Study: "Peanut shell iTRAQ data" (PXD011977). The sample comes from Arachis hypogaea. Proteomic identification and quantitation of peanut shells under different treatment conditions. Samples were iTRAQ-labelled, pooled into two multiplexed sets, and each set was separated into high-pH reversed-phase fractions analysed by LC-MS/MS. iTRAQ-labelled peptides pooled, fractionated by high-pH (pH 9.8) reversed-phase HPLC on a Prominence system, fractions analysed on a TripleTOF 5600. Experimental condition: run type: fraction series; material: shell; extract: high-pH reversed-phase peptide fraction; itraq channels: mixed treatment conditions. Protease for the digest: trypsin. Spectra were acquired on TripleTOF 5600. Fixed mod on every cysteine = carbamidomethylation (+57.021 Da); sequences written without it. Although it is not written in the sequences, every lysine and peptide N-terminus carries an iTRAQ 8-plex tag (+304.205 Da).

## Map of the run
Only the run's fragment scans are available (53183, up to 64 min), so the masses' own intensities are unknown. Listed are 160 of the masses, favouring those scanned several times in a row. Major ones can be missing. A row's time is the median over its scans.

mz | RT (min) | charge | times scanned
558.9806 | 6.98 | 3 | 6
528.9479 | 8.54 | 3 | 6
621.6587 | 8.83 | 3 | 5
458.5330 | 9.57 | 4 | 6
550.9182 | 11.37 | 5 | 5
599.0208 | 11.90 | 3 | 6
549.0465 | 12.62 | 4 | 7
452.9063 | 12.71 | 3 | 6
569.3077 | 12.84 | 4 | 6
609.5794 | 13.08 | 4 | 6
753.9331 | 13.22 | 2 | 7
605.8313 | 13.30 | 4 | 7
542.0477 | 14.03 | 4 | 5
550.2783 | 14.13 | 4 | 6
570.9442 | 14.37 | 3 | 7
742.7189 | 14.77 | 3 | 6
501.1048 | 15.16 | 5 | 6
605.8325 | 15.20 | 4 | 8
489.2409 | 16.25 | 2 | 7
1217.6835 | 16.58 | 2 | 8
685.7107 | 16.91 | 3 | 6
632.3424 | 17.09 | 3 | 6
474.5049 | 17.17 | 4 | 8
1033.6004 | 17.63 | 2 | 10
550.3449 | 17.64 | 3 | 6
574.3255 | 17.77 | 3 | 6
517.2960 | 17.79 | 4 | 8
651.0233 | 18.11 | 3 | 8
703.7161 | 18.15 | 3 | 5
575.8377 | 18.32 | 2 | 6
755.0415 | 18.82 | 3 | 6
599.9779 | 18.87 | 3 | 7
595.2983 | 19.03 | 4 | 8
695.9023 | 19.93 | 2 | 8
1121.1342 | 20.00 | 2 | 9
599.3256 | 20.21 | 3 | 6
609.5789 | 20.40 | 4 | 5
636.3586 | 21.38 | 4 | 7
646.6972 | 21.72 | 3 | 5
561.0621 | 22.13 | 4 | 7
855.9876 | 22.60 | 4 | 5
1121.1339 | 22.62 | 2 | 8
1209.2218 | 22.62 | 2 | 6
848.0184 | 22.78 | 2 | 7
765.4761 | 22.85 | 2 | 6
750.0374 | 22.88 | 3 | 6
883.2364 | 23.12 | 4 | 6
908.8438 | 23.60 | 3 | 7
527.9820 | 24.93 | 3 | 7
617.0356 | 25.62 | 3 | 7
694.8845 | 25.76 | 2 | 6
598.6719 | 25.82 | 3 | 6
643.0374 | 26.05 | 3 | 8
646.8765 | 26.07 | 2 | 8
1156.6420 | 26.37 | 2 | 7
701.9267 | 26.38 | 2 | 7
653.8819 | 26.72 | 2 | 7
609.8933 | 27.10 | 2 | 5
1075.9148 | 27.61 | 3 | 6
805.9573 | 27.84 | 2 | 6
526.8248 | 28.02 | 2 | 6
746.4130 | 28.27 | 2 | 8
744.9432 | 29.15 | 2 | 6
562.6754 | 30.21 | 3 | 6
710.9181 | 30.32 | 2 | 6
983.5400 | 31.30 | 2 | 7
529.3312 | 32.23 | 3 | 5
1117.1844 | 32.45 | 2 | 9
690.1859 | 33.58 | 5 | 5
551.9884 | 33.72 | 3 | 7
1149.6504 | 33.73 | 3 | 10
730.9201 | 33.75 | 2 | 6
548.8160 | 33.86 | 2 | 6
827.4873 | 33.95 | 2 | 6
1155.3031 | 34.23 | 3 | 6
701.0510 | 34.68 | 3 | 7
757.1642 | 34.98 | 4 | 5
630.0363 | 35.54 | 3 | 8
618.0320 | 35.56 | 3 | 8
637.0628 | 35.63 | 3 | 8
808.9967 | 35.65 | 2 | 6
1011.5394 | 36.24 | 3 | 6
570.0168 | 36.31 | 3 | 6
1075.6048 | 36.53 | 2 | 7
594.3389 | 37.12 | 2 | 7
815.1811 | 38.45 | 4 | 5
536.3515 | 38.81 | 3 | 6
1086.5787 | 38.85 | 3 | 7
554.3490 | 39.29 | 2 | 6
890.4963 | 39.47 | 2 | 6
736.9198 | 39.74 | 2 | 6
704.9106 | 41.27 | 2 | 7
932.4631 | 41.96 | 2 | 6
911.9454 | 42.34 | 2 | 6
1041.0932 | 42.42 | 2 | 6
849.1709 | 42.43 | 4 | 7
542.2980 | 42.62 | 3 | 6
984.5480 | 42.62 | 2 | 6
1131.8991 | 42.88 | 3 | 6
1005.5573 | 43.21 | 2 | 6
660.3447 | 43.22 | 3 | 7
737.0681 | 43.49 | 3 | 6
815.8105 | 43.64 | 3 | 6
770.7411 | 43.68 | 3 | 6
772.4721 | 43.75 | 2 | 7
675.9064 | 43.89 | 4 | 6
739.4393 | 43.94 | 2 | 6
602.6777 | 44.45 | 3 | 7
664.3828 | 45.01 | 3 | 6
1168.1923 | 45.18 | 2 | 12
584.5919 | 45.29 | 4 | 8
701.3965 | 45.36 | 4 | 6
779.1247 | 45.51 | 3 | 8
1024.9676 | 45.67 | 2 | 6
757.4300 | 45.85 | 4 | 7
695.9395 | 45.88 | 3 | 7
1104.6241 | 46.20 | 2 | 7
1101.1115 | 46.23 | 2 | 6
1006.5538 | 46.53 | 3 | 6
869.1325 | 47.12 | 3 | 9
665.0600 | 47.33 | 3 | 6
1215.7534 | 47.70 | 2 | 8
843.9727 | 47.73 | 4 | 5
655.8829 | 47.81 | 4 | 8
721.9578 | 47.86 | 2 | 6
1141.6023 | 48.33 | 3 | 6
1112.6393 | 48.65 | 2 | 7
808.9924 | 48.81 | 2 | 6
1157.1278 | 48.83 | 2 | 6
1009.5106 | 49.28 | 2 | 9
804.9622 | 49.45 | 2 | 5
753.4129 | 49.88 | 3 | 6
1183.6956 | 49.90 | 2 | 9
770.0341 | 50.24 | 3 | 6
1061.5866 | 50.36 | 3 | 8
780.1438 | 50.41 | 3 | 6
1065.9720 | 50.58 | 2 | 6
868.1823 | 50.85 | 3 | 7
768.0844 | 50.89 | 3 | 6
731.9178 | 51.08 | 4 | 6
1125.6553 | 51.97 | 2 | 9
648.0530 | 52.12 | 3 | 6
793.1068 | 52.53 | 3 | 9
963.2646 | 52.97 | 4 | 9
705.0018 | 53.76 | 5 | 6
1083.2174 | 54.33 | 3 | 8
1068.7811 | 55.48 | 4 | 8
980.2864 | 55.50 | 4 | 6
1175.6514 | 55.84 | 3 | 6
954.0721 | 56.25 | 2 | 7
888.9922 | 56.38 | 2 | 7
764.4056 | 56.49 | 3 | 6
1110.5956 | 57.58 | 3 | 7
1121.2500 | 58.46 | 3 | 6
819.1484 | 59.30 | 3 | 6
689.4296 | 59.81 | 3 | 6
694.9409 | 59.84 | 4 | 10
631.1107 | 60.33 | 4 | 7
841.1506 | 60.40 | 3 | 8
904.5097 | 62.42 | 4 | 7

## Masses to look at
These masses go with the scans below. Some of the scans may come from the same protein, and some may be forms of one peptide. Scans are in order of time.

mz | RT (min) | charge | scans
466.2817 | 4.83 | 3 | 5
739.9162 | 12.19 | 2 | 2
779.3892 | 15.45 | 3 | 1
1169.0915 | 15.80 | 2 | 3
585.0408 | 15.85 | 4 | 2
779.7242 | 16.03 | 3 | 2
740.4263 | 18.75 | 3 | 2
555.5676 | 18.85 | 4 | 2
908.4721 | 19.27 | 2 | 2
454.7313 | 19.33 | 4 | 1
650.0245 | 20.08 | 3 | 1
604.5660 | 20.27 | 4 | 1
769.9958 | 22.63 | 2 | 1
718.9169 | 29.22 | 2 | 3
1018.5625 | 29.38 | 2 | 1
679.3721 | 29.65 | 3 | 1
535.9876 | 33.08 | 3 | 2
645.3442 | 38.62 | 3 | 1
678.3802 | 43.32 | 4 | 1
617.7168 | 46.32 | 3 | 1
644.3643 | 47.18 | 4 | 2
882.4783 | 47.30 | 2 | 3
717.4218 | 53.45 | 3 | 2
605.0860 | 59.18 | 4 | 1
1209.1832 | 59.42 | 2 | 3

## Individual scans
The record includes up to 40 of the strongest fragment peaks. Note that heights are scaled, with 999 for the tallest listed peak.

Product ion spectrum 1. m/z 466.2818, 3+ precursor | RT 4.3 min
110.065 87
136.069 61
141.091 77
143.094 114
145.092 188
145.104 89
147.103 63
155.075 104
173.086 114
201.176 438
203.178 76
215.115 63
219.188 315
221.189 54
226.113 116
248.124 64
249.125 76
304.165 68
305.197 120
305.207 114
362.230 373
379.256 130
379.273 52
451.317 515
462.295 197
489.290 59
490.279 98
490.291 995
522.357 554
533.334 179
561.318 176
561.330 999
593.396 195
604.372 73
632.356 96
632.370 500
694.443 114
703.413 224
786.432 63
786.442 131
Fragment annotation: y1 +K = 451.317 | y2 +A = 522.357 | y3 +A = 593.396 | y4 +T = 694.443 | b1 +G = 362.230 | b2 +Q = 490.291 | b3 +A = 561.330 | b4 +A = 632.370 | b5 +A = 703.413 | b6-H2O = 786.442 | a2 = 462.295 | a3 = 533.334 | a4 = 604.372
What it could be:
1. GQAAATAAK (very strong, 99%)
From: Uncharacterized protein (Ahy_B05g079222, A0A444Z989)

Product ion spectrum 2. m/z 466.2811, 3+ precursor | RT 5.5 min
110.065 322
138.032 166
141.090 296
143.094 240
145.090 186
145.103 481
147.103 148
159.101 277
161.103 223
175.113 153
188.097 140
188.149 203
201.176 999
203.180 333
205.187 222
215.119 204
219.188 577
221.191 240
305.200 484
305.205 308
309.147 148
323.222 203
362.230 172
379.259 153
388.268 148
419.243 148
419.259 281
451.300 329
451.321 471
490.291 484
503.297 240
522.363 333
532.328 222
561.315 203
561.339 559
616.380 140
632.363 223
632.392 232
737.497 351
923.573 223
The same precursor as scan 1. Recurring here: scan 1's b1, b2, b3, b4, y1 and y2.
Fragment annotation: y1 +K = 451.321 | y2 +A = 522.363 | b1 +G = 362.230 | b2 +Q = 490.291 | b3 +A = 561.339 | b4 +A = 632.363
What it could be:
1. GQAAATAAK (very strong, 99%)
From: Uncharacterized protein (Ahy_B05g079222, A0A444Z989)

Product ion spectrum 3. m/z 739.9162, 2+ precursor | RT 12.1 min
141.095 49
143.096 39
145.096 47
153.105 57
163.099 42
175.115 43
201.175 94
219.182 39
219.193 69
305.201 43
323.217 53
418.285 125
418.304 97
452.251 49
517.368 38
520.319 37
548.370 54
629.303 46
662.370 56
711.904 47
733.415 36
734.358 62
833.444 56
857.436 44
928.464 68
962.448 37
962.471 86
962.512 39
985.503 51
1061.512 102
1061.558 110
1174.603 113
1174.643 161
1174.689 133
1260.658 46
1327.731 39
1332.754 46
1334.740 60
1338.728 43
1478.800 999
Fragment annotation: y8 = 962.448 | y9 +V = 1061.512 | b1 +L = 418.304 | b2 +V = 517.368
What it could be:
1. LVEVNSETQR (weak, 45%)
2. another sequence or form (weak, 55%)
From: Elongation factor Ts, mitochondrial (EFTS, A0A445D3C0), if the peptide is right

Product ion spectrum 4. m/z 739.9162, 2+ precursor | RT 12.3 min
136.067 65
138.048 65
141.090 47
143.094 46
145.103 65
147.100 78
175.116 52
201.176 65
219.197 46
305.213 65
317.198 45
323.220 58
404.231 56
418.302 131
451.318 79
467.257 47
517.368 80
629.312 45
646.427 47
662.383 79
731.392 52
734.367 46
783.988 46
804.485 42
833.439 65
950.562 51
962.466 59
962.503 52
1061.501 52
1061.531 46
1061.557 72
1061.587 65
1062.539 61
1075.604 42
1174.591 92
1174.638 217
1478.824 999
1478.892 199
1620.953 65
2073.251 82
Fragment annotation: y1 +R = 175.116 | y3 +TQ = 404.231 | y8 = 962.466 | y9 +V = 1061.531 | b1 +L = 418.302 | b2 +V = 517.368 | b7 = 1075.604 | precursor-NH3^2 = 731.392 | precursor = 1478.824
What it could be:
1. LVEVNSETQR (weak, 60%)
2. another sequence or form (weak, 40%)
From: Elongation factor Ts, mitochondrial (EFTS, A0A445D3C0), if the peptide is right

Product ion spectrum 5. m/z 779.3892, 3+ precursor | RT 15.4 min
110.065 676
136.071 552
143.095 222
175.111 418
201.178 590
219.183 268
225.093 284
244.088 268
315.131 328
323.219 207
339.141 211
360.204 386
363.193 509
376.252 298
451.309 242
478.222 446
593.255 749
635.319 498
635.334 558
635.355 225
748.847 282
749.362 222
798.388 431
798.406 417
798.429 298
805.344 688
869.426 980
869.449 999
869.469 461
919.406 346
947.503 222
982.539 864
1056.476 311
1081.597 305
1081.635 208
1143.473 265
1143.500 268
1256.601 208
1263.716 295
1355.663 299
Fragment annotation: y3 +TSR = 363.193 | y4 +D = 478.222 | b1 +A = 376.252 | b4 +SGD = 635.334 | b5 +Y = 798.388 | b6 +A = 869.426 | b8 +IV = 1081.597 | int SHN = 339.141
What it could be:
1. ASGDYAIVISHNPDNDTSR (strong, 90%)
From: Uncharacterized protein (Ahy_B05g079222, A0A444Z989)

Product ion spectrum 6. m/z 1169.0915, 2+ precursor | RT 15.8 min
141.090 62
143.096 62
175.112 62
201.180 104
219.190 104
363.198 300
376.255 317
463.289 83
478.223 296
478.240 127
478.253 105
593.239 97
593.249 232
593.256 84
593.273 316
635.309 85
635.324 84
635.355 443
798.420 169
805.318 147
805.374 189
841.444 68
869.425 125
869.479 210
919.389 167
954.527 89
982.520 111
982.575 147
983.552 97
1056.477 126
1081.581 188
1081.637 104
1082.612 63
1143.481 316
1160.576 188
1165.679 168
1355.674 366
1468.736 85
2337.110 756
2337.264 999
Against scan 5, this peptide measures about 1.02 Da heavier. Shared peaks include that scan's b1, b4, b6, b8, y3 and y4.
Fragment annotation: y3 +TSR = 363.198 | y4 +D = 478.223 | y5 +N(+0.98) = 593.256 | y7 +PD = 805.318 | y8 +N = 919.389 | y10 +SH = 1143.481 | b1 +A = 376.255 | b2 +S = 463.289 | b4 +GD = 635.324 | b6 +YA = 869.425 | b7 +I = 982.520 | b8 +V = 1081.581 | a7 = 954.527 | precursor-NH3^2 = 1160.576
What it could be:
1. ASGDYAIVISHNPDN(+0.98)DTSR (very strong, 99%)
From: Uncharacterized protein (Ahy_B05g079222, A0A444Z989)

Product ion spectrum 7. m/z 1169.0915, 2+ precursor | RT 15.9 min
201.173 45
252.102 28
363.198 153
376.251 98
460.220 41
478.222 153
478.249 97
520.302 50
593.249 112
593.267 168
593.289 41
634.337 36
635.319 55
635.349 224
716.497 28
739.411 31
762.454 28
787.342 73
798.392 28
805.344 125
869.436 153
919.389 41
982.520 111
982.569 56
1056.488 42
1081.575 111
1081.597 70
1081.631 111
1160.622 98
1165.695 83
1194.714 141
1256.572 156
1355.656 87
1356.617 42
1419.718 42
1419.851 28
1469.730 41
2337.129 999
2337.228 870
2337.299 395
The same precursor as scan 6 and at about the same time. Shared peaks include scan 6's b4, b6, b7, b8, y3, y4, y5 and y8.
Fragment annotation: y3 +TSR = 363.198 | y4 +D = 478.222 | y5 +N(+0.98) = 593.249 | y7 +PD = 805.344 | y8 +N = 919.389 | y11 +ISH = 1256.572 | b1 +A = 376.251 | b3 +SG = 520.302 | b4 +D = 635.319 | b5 +Y = 798.392 | b6 +A = 869.436 | b7 +I = 982.520 | b8 +V = 1081.575 | y4-H2O = 460.220 | precursor = 2337.129
What it could be:
1. ASGDYAIVISHNPDN(+0.98)DTSR (very strong, 99%)
From: Uncharacterized protein (Ahy_B05g079222, A0A444Z989)

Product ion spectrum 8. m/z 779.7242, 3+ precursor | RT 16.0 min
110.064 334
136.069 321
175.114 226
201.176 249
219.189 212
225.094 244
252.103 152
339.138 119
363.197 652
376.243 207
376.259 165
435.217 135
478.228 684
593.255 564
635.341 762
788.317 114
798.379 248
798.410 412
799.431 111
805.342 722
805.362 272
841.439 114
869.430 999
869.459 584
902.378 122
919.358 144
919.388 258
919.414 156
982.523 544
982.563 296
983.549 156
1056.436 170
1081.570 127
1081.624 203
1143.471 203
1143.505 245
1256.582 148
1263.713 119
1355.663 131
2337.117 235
Same neutral mass as scan 6, in a different charge state and at about the same time. The peaks in common include that scan's b6, b7, b8, y3, y4, y5, y8 and y10.
Fragment annotation: y3 +TSR = 363.197 | y4 +D = 478.228 | y5 +N(+0.98) = 593.255 | y7 +PD = 805.342 | y8 +N = 919.388 | y9 +H = 1056.436 | y10 +S = 1143.471 | b1 +A = 376.243 | b4 +SGD = 635.341 | b5 +Y = 798.379 | b6 +A = 869.430 | b7 +I = 982.523 | b8 +V = 1081.570 | y7-NH3 = 788.317 | b10-H2O = 1263.713 | a6 = 841.439
What it could be:
1. ASGDYAIVISHNPDN(+0.98)DTSR (very strong, 99%)
From: Uncharacterized protein (Ahy_B05g079222, A0A444Z989)

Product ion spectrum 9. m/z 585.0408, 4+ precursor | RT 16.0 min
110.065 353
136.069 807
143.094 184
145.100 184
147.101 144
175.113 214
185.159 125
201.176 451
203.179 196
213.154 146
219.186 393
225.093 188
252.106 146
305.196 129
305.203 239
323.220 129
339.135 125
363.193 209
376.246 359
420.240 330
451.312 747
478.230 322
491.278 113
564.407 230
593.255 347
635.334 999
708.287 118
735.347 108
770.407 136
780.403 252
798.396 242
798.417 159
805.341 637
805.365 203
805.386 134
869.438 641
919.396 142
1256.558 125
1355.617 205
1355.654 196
The same neutral mass as scan 8, at another charge and at about the same time. Shared peaks include that scan's b4, b5, b6, y3, y4, y5, y7 and y8.
Fragment annotation: y3 +TSR = 363.193 | y4 +D = 478.230 | y5 +N(+0.98) = 593.255 | y6 +D = 708.287 | y7 +P = 805.341 | y8 +N = 919.396 | y11 +ISH = 1256.558 | y12 +V = 1355.617 | b1 +A = 376.246 | b4 +SGD = 635.334 | b5 +Y = 798.396 | b6 +A = 869.438 | b5-H2O = 780.403 | a5 = 770.407
What it could be:
1. ASGDYAIVISHNPDN(+0.98)DTSR (very strong, 99%)
From: Uncharacterized protein (Ahy_B05g079222, A0A444Z989)

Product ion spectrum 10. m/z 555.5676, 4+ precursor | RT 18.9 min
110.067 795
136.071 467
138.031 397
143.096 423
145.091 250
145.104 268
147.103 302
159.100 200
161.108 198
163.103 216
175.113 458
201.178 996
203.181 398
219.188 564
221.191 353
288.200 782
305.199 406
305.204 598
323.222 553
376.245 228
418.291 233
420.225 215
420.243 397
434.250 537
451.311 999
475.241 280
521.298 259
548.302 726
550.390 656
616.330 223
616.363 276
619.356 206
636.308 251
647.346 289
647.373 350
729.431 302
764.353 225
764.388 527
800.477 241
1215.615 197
Fragment annotation: y2 +VK = 550.390 | b1 +D = 420.243 | b2 +Q = 548.302 | b3 +V = 647.373
What it could be:
1. DQVPSPESPVTEVVK (strong, 90%)
From: Elongation factor Ts, mitochondrial (EFTS, A0A445D3C0)

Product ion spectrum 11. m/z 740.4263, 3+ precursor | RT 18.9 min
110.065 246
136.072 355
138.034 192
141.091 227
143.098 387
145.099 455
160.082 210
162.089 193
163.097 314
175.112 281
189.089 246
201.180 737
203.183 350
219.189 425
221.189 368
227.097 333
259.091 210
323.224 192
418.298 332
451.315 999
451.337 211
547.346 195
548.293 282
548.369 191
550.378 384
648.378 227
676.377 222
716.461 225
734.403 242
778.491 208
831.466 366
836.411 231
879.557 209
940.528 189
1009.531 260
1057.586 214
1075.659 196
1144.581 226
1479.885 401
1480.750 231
Fragment annotation: y1 +K = 451.315 | y2 +V = 550.378 | y4 +EV = 778.491 | y5 +T = 879.557 | y7 +PV = 1075.659 | b2 +DQ = 548.293 | b5 +VPS = 831.466 | b8 +PES = 1144.581 | precursor-H2O^3 = 734.403
What it could be:
1. DQVPSPESPVTEVVK (very strong, 99%)
From: Elongation factor Ts, mitochondrial (EFTS, A0A445D3C0)

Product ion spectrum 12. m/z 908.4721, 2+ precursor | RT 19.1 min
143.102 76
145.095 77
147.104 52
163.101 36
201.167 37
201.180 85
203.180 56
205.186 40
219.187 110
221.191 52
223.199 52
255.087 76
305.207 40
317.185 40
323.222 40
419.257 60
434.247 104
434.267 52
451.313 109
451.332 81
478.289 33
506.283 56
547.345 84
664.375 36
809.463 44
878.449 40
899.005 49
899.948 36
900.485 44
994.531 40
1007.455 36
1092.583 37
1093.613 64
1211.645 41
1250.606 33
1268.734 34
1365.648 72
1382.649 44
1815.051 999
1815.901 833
Fragment annotation: y1 +K = 451.313 | b1 +N = 419.257 | b2 +S = 506.283 | b6 = 1007.455 | a2 = 478.289 | a3 = 664.375 | precursor-NH3^2 = 899.948 | precursor = 1815.901
What it could be:
1. NSWGEEWGDK (strong, 90%)
From: Cysteine proteinase (Ahy_A01g001703, A0A445EPK8)

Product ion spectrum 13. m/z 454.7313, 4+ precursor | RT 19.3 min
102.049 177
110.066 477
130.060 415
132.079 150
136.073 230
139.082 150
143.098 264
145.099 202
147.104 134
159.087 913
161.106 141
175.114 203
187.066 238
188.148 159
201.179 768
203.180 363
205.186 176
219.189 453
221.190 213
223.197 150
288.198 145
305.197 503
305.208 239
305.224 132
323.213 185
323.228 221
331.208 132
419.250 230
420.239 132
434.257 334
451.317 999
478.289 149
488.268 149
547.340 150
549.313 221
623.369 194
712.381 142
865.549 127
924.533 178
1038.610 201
Fragment annotation: y1 +K = 451.317 | y3 +GD = 623.369 | b1 +N = 419.250 | y2-NH3 = 549.313 | b2-H2O = 488.268 | a2 = 478.289
What it could be:
1. NSWGEEWGDK (strong, 90%)
From: Cysteine proteinase (Ahy_A01g001703, A0A445EPK8)

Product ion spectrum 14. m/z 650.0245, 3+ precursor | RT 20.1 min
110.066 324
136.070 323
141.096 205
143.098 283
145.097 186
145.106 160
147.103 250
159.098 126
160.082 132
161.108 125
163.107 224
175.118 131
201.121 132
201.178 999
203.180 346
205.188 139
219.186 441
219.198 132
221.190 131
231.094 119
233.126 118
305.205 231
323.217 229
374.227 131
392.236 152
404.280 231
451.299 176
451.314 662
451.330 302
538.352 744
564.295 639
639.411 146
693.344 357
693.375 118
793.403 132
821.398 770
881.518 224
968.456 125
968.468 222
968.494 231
Fragment annotation: y1 +K = 451.314 | y2 +S = 538.352 | b3 +SGN(+0.98) = 564.295 | b4 +E = 693.344 | b5 +Q = 821.398 | b6 +F = 968.468 | a5 = 793.403
What it could be:
1. SGN(+0.98)EQFVTELSK (strong, 95%)
From: Dolichyl-diphosphooligosaccharide--protein glycosyltransferase 48 kDa subunit (Ahy_B03g068147, A0A445A8R7)

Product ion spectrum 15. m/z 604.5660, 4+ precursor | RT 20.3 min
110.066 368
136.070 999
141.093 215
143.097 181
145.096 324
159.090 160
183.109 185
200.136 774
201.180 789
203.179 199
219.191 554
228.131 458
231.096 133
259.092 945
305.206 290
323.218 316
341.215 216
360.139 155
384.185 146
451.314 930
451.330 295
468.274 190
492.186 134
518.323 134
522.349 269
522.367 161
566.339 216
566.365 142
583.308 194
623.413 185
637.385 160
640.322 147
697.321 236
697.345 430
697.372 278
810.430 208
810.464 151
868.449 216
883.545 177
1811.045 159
Fragment annotation: y1 +K = 451.314 | y2 +A = 522.349 | y3 +T = 623.413 | b1 +Y = 468.274 | b2 +N(+0.98) = 583.308 | b3 +G = 640.322 | b4 +G = 697.345 | b5 +L = 810.430 | int GGL = 228.131 | int ETE = 360.139
What it could be:
1. YN(+0.98)GGLETEEAYPYTAK (very strong, 99%)
From: Cysteine proteinase (Ahy_A01g001703, A0A445EPK8)

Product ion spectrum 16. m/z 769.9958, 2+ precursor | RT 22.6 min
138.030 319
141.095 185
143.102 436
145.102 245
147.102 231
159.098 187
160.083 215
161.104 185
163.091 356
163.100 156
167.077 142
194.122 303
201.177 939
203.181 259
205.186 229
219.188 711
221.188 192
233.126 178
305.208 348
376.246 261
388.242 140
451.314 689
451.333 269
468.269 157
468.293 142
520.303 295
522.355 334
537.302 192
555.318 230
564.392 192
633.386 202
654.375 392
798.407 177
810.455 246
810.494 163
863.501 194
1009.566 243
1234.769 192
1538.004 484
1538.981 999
Fragment annotation: y1 +K = 451.314 | y2 +I = 564.392 | b2 +TN = 520.303 | b3 +L = 633.386 | precursor = 1538.981
What it could be:
1. TNLTQLIK (strong, 90%)
From: Glutathione reductase (Ahy_A05g021745, A0A445CYF4)

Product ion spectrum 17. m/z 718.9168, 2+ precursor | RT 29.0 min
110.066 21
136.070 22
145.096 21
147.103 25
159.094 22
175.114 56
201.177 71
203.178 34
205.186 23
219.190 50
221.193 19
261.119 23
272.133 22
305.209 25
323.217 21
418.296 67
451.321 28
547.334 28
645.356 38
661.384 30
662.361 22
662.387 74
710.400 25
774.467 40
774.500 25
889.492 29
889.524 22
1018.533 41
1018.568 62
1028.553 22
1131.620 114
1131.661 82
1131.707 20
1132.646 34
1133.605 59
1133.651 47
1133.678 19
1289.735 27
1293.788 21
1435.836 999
Fragment annotation: y5 = 662.361 | y7 +NL = 889.492 | y8 +E = 1018.533 | b1 +L = 418.296 | b2 +E = 547.334 | b3 +N = 661.384 | b4 +L = 774.467 | y2-NH3 = 272.133 | b3 13C = 662.387
What it could be:
1. LENLPYLNR with an M+1 precursor (moderate, 70%)
2. another sequence or form (very weak, 30%)
From: U2A'/phosphoprotein 32 family A C-terminal domain-containing protein (Ahy_A04g019610, A0A445DG83), if the peptide is right

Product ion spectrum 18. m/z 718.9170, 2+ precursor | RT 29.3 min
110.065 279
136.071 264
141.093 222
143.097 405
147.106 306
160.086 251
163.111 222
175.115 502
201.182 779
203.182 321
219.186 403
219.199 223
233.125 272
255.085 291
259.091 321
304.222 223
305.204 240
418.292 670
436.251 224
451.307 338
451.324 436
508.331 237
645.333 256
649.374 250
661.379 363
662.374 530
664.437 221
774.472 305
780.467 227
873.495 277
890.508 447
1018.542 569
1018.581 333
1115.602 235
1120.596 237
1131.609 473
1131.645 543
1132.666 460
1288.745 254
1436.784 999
Fragment annotation: y5 = 662.374 | y8 +ENL = 1018.542 | b1 +L = 418.292 | b3 +EN = 661.379 | b4 +L = 774.472 | y5-NH3 = 645.333
What it could be:
1. LENLPYLNR with an M+1 precursor (weak, 40%)
2. another sequence or form (weak, 60%)
From: U2A'/phosphoprotein 32 family A C-terminal domain-containing protein (Ahy_A04g019610, A0A445DG83), if the peptide is right

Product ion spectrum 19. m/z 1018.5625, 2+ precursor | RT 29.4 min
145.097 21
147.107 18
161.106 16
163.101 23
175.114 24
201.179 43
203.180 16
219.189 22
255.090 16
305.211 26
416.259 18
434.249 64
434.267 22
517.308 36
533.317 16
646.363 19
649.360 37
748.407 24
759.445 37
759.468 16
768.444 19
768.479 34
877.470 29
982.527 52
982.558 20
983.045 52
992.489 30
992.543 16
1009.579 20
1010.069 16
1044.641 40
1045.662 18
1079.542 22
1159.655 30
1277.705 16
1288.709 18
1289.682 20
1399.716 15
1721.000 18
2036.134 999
Fragment annotation: y3 +LQR = 416.259 | y4 +T = 517.308 | y5 +E = 646.363 | y6 +L = 759.445 | y10 = 1159.655 | b1 +E = 434.249 | b4 +SGA = 649.360 | b5 +V = 748.407 | b6 +E = 877.470 | b7 +D = 992.489 | b8 +S = 1079.542
What it could be:
1. ESGAVEDSVVLETLQR (strong, 90%)
From: Bifunctional dethiobiotin synthetase/7,8-diamino-pelargonic acid aminotransferase (Ahy_B01g055098, A0A445AV36)

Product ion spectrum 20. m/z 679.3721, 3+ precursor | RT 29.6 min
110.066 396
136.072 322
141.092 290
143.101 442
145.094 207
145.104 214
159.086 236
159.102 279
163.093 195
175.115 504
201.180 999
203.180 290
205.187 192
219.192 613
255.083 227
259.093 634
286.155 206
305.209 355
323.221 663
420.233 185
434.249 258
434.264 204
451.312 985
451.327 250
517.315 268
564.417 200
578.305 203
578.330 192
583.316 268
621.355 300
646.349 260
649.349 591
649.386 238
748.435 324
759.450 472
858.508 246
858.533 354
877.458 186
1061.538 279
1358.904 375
The same neutral mass as scan 19, in a different charge state and at about the same time. Shared peaks include scan 19's b1, b4, b6, y4, y5 and y6.
Fragment annotation: y4 = 517.315 | y5 +E = 646.349 | y6 +L = 759.450 | y7 +V = 858.508 | b1 +E = 434.249 | b3 +SG = 578.305 | b4 +A = 649.349 | b6 +VE = 877.458 | y2-NH3 = 286.155 | a4 = 621.355
What it could be:
1. ESGAVEDSVVLETLQR (very strong, 99%)
From: Bifunctional dethiobiotin synthetase/7,8-diamino-pelargonic acid aminotransferase (Ahy_B01g055098, A0A445AV36)

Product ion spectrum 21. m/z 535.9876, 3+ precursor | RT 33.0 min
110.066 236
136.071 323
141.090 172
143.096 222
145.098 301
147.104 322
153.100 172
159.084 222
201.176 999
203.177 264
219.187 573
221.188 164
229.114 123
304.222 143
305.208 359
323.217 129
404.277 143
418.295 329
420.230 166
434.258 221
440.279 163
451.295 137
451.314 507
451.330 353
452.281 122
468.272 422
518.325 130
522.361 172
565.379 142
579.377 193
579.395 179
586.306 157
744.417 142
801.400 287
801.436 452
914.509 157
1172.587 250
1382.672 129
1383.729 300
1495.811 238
Fragment annotation: y1 +K = 451.314 | y2 +A = 522.361 | y3 +G = 579.377 | b1 +Y = 468.272 | b4 +FEG = 801.400 | b5 +I = 914.509 | a1 = 440.279
What it could be:
1. YFEGILGAK (very strong, 99%)
From: D-2-hydroxyglutarate dehydrogenase (Ahy_Scaffold1g106690, A0A444WRD4)

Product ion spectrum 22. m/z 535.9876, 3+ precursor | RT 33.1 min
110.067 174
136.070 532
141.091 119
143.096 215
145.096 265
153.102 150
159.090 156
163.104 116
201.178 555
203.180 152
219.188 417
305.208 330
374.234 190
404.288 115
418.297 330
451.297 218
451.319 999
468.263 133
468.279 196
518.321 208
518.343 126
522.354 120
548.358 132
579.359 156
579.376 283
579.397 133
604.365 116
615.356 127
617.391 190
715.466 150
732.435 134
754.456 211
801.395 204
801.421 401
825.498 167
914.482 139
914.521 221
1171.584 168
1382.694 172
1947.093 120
The same precursor as scan 21 and at about the same time. Recurring here: scan 21's b1, y1, y2 and y3.
Fragment annotation: y1 +K = 451.319 | y2 +A = 522.354 | y3 +G = 579.376 | b1 +Y = 468.279 | b2 +F = 615.356 | b4 +EG = 801.421 | b5 +I = 914.482
What it could be:
1. YFEGILGAK (very strong, 99%)
From: D-2-hydroxyglutarate dehydrogenase (Ahy_Scaffold1g106690, A0A444WRD4)

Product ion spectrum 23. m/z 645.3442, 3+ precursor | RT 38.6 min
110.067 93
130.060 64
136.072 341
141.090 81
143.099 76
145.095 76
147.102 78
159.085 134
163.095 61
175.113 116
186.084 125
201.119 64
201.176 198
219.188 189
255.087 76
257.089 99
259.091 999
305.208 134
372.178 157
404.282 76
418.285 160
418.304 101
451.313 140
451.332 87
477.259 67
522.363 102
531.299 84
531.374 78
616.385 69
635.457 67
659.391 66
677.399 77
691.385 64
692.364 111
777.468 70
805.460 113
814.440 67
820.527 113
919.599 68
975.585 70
Fragment annotation: y4 = 531.299 | b2 +GD = 477.259
What it could be:
1. GDLSALCVWPDQIR (weak, 60%)
2. another sequence or form (weak, 40%)
From: Aspergillus nuclease S1 (Ahy_B03g063310, A0A444ZXD9), if the peptide is right

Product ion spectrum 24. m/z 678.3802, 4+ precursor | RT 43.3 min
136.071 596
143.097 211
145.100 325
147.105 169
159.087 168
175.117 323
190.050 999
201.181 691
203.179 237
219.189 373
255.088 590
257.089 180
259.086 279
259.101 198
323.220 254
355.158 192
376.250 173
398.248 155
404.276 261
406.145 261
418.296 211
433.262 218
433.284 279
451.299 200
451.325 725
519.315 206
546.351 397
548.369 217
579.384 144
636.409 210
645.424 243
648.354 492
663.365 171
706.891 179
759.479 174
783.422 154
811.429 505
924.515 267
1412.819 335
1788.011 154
Fragment annotation: y1 +R = 175.117 | y12 = 1412.819 | y12^2 = 706.891 | b1 +V = 404.276 | b2 +D = 519.315 | b3 +E = 648.354 | b4 +Y = 811.429 | b5 +I = 924.515 | a4 = 783.422
What it could be:
1. VDEYIVFQPLDREQISSIVR (strong, 90%)
From: Clp R domain-containing protein (Ahy_A04g017565, A0A445DBG1)

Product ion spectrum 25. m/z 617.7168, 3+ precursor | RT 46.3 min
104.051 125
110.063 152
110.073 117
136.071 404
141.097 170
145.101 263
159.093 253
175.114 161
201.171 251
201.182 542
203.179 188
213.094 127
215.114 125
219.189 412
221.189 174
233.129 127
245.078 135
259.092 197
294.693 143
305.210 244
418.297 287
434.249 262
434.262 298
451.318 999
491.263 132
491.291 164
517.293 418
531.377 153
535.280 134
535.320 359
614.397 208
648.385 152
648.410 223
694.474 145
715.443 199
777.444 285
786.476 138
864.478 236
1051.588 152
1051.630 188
Fragment annotation: y1 +K = 451.318 | y2^2 +H = 294.693 | b1 +L = 418.297 | b2 +L = 531.377 | b6 = 1051.588 | immonium H = 110.073 | whole tag = 305.210
What it could be:
1. LLYLEDVLHK (weak, 60%)
2. another sequence or form (weak, 40%)
From: Clp R domain-containing protein (Ahy_A04g017565, A0A445DBG1), if the peptide is right

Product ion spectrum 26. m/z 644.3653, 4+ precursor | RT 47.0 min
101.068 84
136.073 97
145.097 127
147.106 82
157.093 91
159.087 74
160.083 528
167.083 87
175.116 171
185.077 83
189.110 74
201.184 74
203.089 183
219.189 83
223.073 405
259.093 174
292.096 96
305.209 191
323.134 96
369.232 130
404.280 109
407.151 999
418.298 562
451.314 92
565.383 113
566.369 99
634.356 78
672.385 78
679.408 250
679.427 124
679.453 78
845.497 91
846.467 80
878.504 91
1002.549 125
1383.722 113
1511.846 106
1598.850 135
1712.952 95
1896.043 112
Fragment annotation: y1 +R = 175.116 | y3 +PP = 369.232 | y11 = 1383.722 | y13 +SQ = 1598.850 | y16 +PSL = 1896.043 | b1 +L = 418.298 | b3 +FN = 679.408 | b5-H2O = 845.497 | b5-NH3 = 846.467
What it could be:
1. LFNPSLSQVQNFLEQRPPR (weak, 45%)
2. LFNPSISQVQNFLEQRPPR (weak, 45%)
These differ only by I and L, which have the same mass.
From: phosphoserine phosphatase (Ahy_B10g105265, A0A444X7N1)

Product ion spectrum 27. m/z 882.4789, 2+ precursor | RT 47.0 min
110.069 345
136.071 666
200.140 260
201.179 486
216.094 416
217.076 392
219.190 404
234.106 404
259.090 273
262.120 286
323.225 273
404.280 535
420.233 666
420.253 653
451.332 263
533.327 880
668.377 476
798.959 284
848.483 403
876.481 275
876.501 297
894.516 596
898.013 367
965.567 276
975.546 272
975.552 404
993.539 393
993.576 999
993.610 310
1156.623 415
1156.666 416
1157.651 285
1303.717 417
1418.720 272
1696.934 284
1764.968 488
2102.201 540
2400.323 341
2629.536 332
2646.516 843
Fragment annotation: y2 +QS = 234.106 | b1 +D = 420.233 | b2 +L = 533.327 | b6 = 993.539 | b7 +Y = 1156.623 | y2-H2O = 216.094 | y2-NH3 = 217.076 | b5-H2O = 876.481 | b6-H2O = 975.546 | immonium Y = 136.071
What it could be:
1. DLPYTVYFNIQS (strong, 90%)
From: Alpha-L-arabinofuranosidase B arabinose-binding domain-containing protein (Ahy_B03g068278, A0A445A9K8)

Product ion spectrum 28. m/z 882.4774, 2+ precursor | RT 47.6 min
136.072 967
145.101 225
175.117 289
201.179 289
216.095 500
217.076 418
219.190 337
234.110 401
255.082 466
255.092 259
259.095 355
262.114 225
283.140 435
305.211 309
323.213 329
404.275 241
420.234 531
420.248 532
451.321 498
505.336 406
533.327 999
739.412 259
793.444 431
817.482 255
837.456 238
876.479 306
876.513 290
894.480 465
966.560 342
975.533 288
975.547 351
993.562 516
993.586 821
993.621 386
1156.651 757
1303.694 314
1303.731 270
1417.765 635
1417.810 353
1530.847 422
Same precursor as scan 27. Shared peaks include scan 27's b2, b6 and y2.
Fragment annotation: y2 +QS = 234.110 | b2 +DL = 533.327 | b4 +PY = 793.444 | b6 +TV = 993.562 | b8 +YF = 1303.694 | b5-H2O = 876.479 | b6-H2O = 975.547 | a2 = 505.336
What it could be:
1. DLPYTVYFNIQS (very strong, 99%)
From: Alpha-L-arabinofuranosidase B arabinose-binding domain-containing protein (Ahy_B03g068278, A0A445A9K8)

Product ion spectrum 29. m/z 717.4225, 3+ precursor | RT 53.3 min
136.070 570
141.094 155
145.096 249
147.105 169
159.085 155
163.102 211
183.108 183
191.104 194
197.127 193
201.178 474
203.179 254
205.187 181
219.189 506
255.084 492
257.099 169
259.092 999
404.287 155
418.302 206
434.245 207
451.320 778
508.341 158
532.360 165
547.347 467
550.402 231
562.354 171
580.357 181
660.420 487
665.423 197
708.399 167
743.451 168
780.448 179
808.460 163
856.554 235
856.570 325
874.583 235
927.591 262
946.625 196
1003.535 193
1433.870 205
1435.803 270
Fragment annotation: y1 +K = 451.320 | y2 +E = 580.357 | b2 +EI = 547.347 | b3 +I = 660.420 | y2-H2O = 562.354 | b5-H2O = 856.554 | b6-H2O = 927.591
What it could be:
1. EIILTALADYYEK (strong, 90%)
From: Aspergillus nuclease S1 (Ahy_B03g063310, A0A444ZXD9)

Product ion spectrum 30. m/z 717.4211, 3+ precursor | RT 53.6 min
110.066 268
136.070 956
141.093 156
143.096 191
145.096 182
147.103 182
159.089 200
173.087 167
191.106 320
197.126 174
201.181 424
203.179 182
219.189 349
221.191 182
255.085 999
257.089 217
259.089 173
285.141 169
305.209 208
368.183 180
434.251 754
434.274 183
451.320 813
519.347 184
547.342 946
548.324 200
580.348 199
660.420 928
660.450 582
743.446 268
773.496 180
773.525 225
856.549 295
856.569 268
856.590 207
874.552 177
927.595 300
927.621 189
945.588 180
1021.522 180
The same precursor as scan 29 and at about the same time. Recurring here: scan 29's b2, b3 and y1.
Fragment annotation: y1 +K = 451.320 | y5 = 1021.522 | b1 +E = 434.251 | b2 +I = 547.342 | b3 +I = 660.420 | b4 +L = 773.496 | b5 +T = 874.552 | b6 +A = 945.588 | b5-H2O = 856.549 | b6-H2O = 927.595 | a2 = 519.347 | whole tag = 305.209
What it could be:
1. EIILTALADYYEK (very strong, 99%)
From: Aspergillus nuclease S1 (Ahy_B03g063310, A0A444ZXD9)

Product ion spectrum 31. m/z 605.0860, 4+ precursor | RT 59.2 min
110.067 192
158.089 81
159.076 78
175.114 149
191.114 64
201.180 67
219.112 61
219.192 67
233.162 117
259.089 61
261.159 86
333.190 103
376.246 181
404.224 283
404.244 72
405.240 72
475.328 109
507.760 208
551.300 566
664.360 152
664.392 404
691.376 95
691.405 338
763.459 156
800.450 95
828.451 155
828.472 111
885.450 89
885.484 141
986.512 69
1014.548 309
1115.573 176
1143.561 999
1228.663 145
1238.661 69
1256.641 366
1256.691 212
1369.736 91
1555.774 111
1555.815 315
Fragment annotation: y3 +TGR = 333.190 | y4 +A = 404.224 | y5 +F = 551.300 | y7 +VL = 763.459 | b1 +A = 376.246 | b4 +VTD = 691.405 | b5 +H = 828.451 | b6 +G = 885.484 | b7^2 +E = 507.760 | b8 +E = 1143.561 | b9 +L = 1256.641 | b10 +I = 1369.736 | b12 +AD = 1555.774 | a8 = 1115.573 | int TG = 159.076 | int FA = 219.112 | int LF = 261.159
What it could be:
1. AVTDHGEELIADVVLFATGR (very strong, 99%)
From: a variant or close relative of Glutathione reductase (Ahy_A05g021745, A0A445CYF4)

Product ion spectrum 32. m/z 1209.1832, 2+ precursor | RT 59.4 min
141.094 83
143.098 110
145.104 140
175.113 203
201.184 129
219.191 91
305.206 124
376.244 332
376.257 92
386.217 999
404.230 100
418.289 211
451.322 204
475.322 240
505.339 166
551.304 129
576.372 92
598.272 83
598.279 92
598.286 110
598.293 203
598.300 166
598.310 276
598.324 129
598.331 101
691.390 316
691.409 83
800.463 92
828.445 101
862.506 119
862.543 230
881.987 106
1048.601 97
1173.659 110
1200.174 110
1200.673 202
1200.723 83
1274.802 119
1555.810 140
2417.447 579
Same neutral mass as scan 31, in a different charge state and at about the same time. The peaks in common include that scan's b1, b4, b5, y4 and y5.
Fragment annotation: y4 = 404.230 | y5 +F = 551.304 | y8 +VVL = 862.506 | y10 +AD = 1048.601 | b1 +A = 376.244 | b2 +V = 475.322 | b3 +T = 576.372 | b4 +D = 691.390 | b5 +H = 828.445 | b12 = 1555.810 | y4-H2O = 386.217 | a5 = 800.463 | precursor-H2O^2 = 1200.174 | precursor-NH3^2 = 1200.673
What it could be:
1. AVTDHGEELIADVVLFATGR (strong, 90%)
From: a variant or close relative of Glutathione reductase (Ahy_A05g021745, A0A445CYF4)

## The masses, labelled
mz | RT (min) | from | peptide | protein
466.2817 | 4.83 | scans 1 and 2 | GQAAATAAK | Uncharacterized protein (A0A444Z989)
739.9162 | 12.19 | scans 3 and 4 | LVEVNSETQR (uncertain) | EFTS, if the peptide is right
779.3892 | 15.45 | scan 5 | ASGDYAIVISHNPDNDTSR | Uncharacterized protein (A0A444Z989)
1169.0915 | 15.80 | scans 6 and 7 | ASGDYAIVISHNPDN(+0.98)DTSR | Uncharacterized protein (A0A444Z989)
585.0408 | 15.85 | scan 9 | ASGDYAIVISHNPDN(+0.98)DTSR | Uncharacterized protein (A0A444Z989)
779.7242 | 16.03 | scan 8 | ASGDYAIVISHNPDN(+0.98)DTSR | Uncharacterized protein (A0A444Z989)
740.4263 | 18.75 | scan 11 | DQVPSPESPVTEVVK | EFTS
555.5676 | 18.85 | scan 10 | DQVPSPESPVTEVVK | EFTS
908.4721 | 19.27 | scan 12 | NSWGEEWGDK | Cysteine proteinase (A0A445EPK8)
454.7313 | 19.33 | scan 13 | NSWGEEWGDK | Cysteine proteinase (A0A445EPK8)
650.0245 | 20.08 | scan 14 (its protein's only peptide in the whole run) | SGN(+0.98)EQFVTELSK | Dolichyl-diphosphooligosaccharide--protein glycosyltransferase 48 kDa subunit (A0A445A8R7) (rests on one peptide)
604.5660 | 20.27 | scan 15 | YN(+0.98)GGLETEEAYPYTAK | Cysteine proteinase (A0A445EPK8)
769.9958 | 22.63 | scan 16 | TNLTQLIK | Glutathione reductase (A0A445CYF4)
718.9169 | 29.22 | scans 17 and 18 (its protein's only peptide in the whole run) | LENLPYLNR with an M+1 precursor (uncertain) | U2A'/phosphoprotein 32 family A C-terminal domain-containing protein (A0A445DG83), if the peptide is right (rests on one peptide)
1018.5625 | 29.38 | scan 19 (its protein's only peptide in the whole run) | ESGAVEDSVVLETLQR | Bifunctional dethiobiotin synthetase/7,8-diamino-pelargonic acid aminotransferase (A0A445AV36) (rests on one peptide)
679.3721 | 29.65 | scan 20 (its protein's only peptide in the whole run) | ESGAVEDSVVLETLQR | Bifunctional dethiobiotin synthetase/7,8-diamino-pelargonic acid aminotransferase (A0A445AV36) (rests on one peptide)
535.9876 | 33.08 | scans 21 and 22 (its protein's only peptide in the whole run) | YFEGILGAK | D-2-hydroxyglutarate dehydrogenase (A0A444WRD4) (rests on one peptide)
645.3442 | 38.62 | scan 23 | GDLSALCVWPDQIR (uncertain) | Aspergillus nuclease S1 (A0A444ZXD9), if the peptide is right
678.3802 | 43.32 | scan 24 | VDEYIVFQPLDREQISSIVR | Clp R domain-containing protein (A0A445DBG1)
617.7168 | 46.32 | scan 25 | LLYLEDVLHK (uncertain) | Clp R domain-containing protein (A0A445DBG1), if the peptide is right
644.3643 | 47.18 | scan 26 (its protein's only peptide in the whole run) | LFNPSLSQVQNFLEQRPPR (I or L uncertain) | phosphoserine phosphatase (A0A444X7N1) (rests on one peptide)
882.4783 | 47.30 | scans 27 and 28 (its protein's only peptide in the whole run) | DLPYTVYFNIQS | Alpha-L-arabinofuranosidase B arabinose-binding domain-containing protein (A0A445A9K8) (rests on one peptide)
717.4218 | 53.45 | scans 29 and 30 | EIILTALADYYEK | Aspergillus nuclease S1 (A0A444ZXD9)
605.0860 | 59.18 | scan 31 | AVTDHGEELIADVVLFATGR | a variant or close relative of Glutathione reductase (A0A445CYF4)
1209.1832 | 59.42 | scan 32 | AVTDHGEELIADVVLFATGR | a variant or close relative of Glutathione reductase (A0A445CYF4)

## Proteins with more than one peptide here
- Scans 1, 2, 5, 6, 7, 8 and 9: 2 peptides of Uncharacterized protein (Ahy_B05g079222, A0A444Z989). These scans cover residues 129-147 and 248-256 of its 261 residues.
- Scans 12, 13 and 15: 2 peptides of Cysteine proteinase (Ahy_A01g001703, A0A445EPK8). These scans cover residues 213-228 and 319-328 of its 419 residues.
- Scans 16, 31 and 32: 2 peptides of Glutathione reductase (Ahy_A05g021745, A0A445CYF4) or of its close relatives.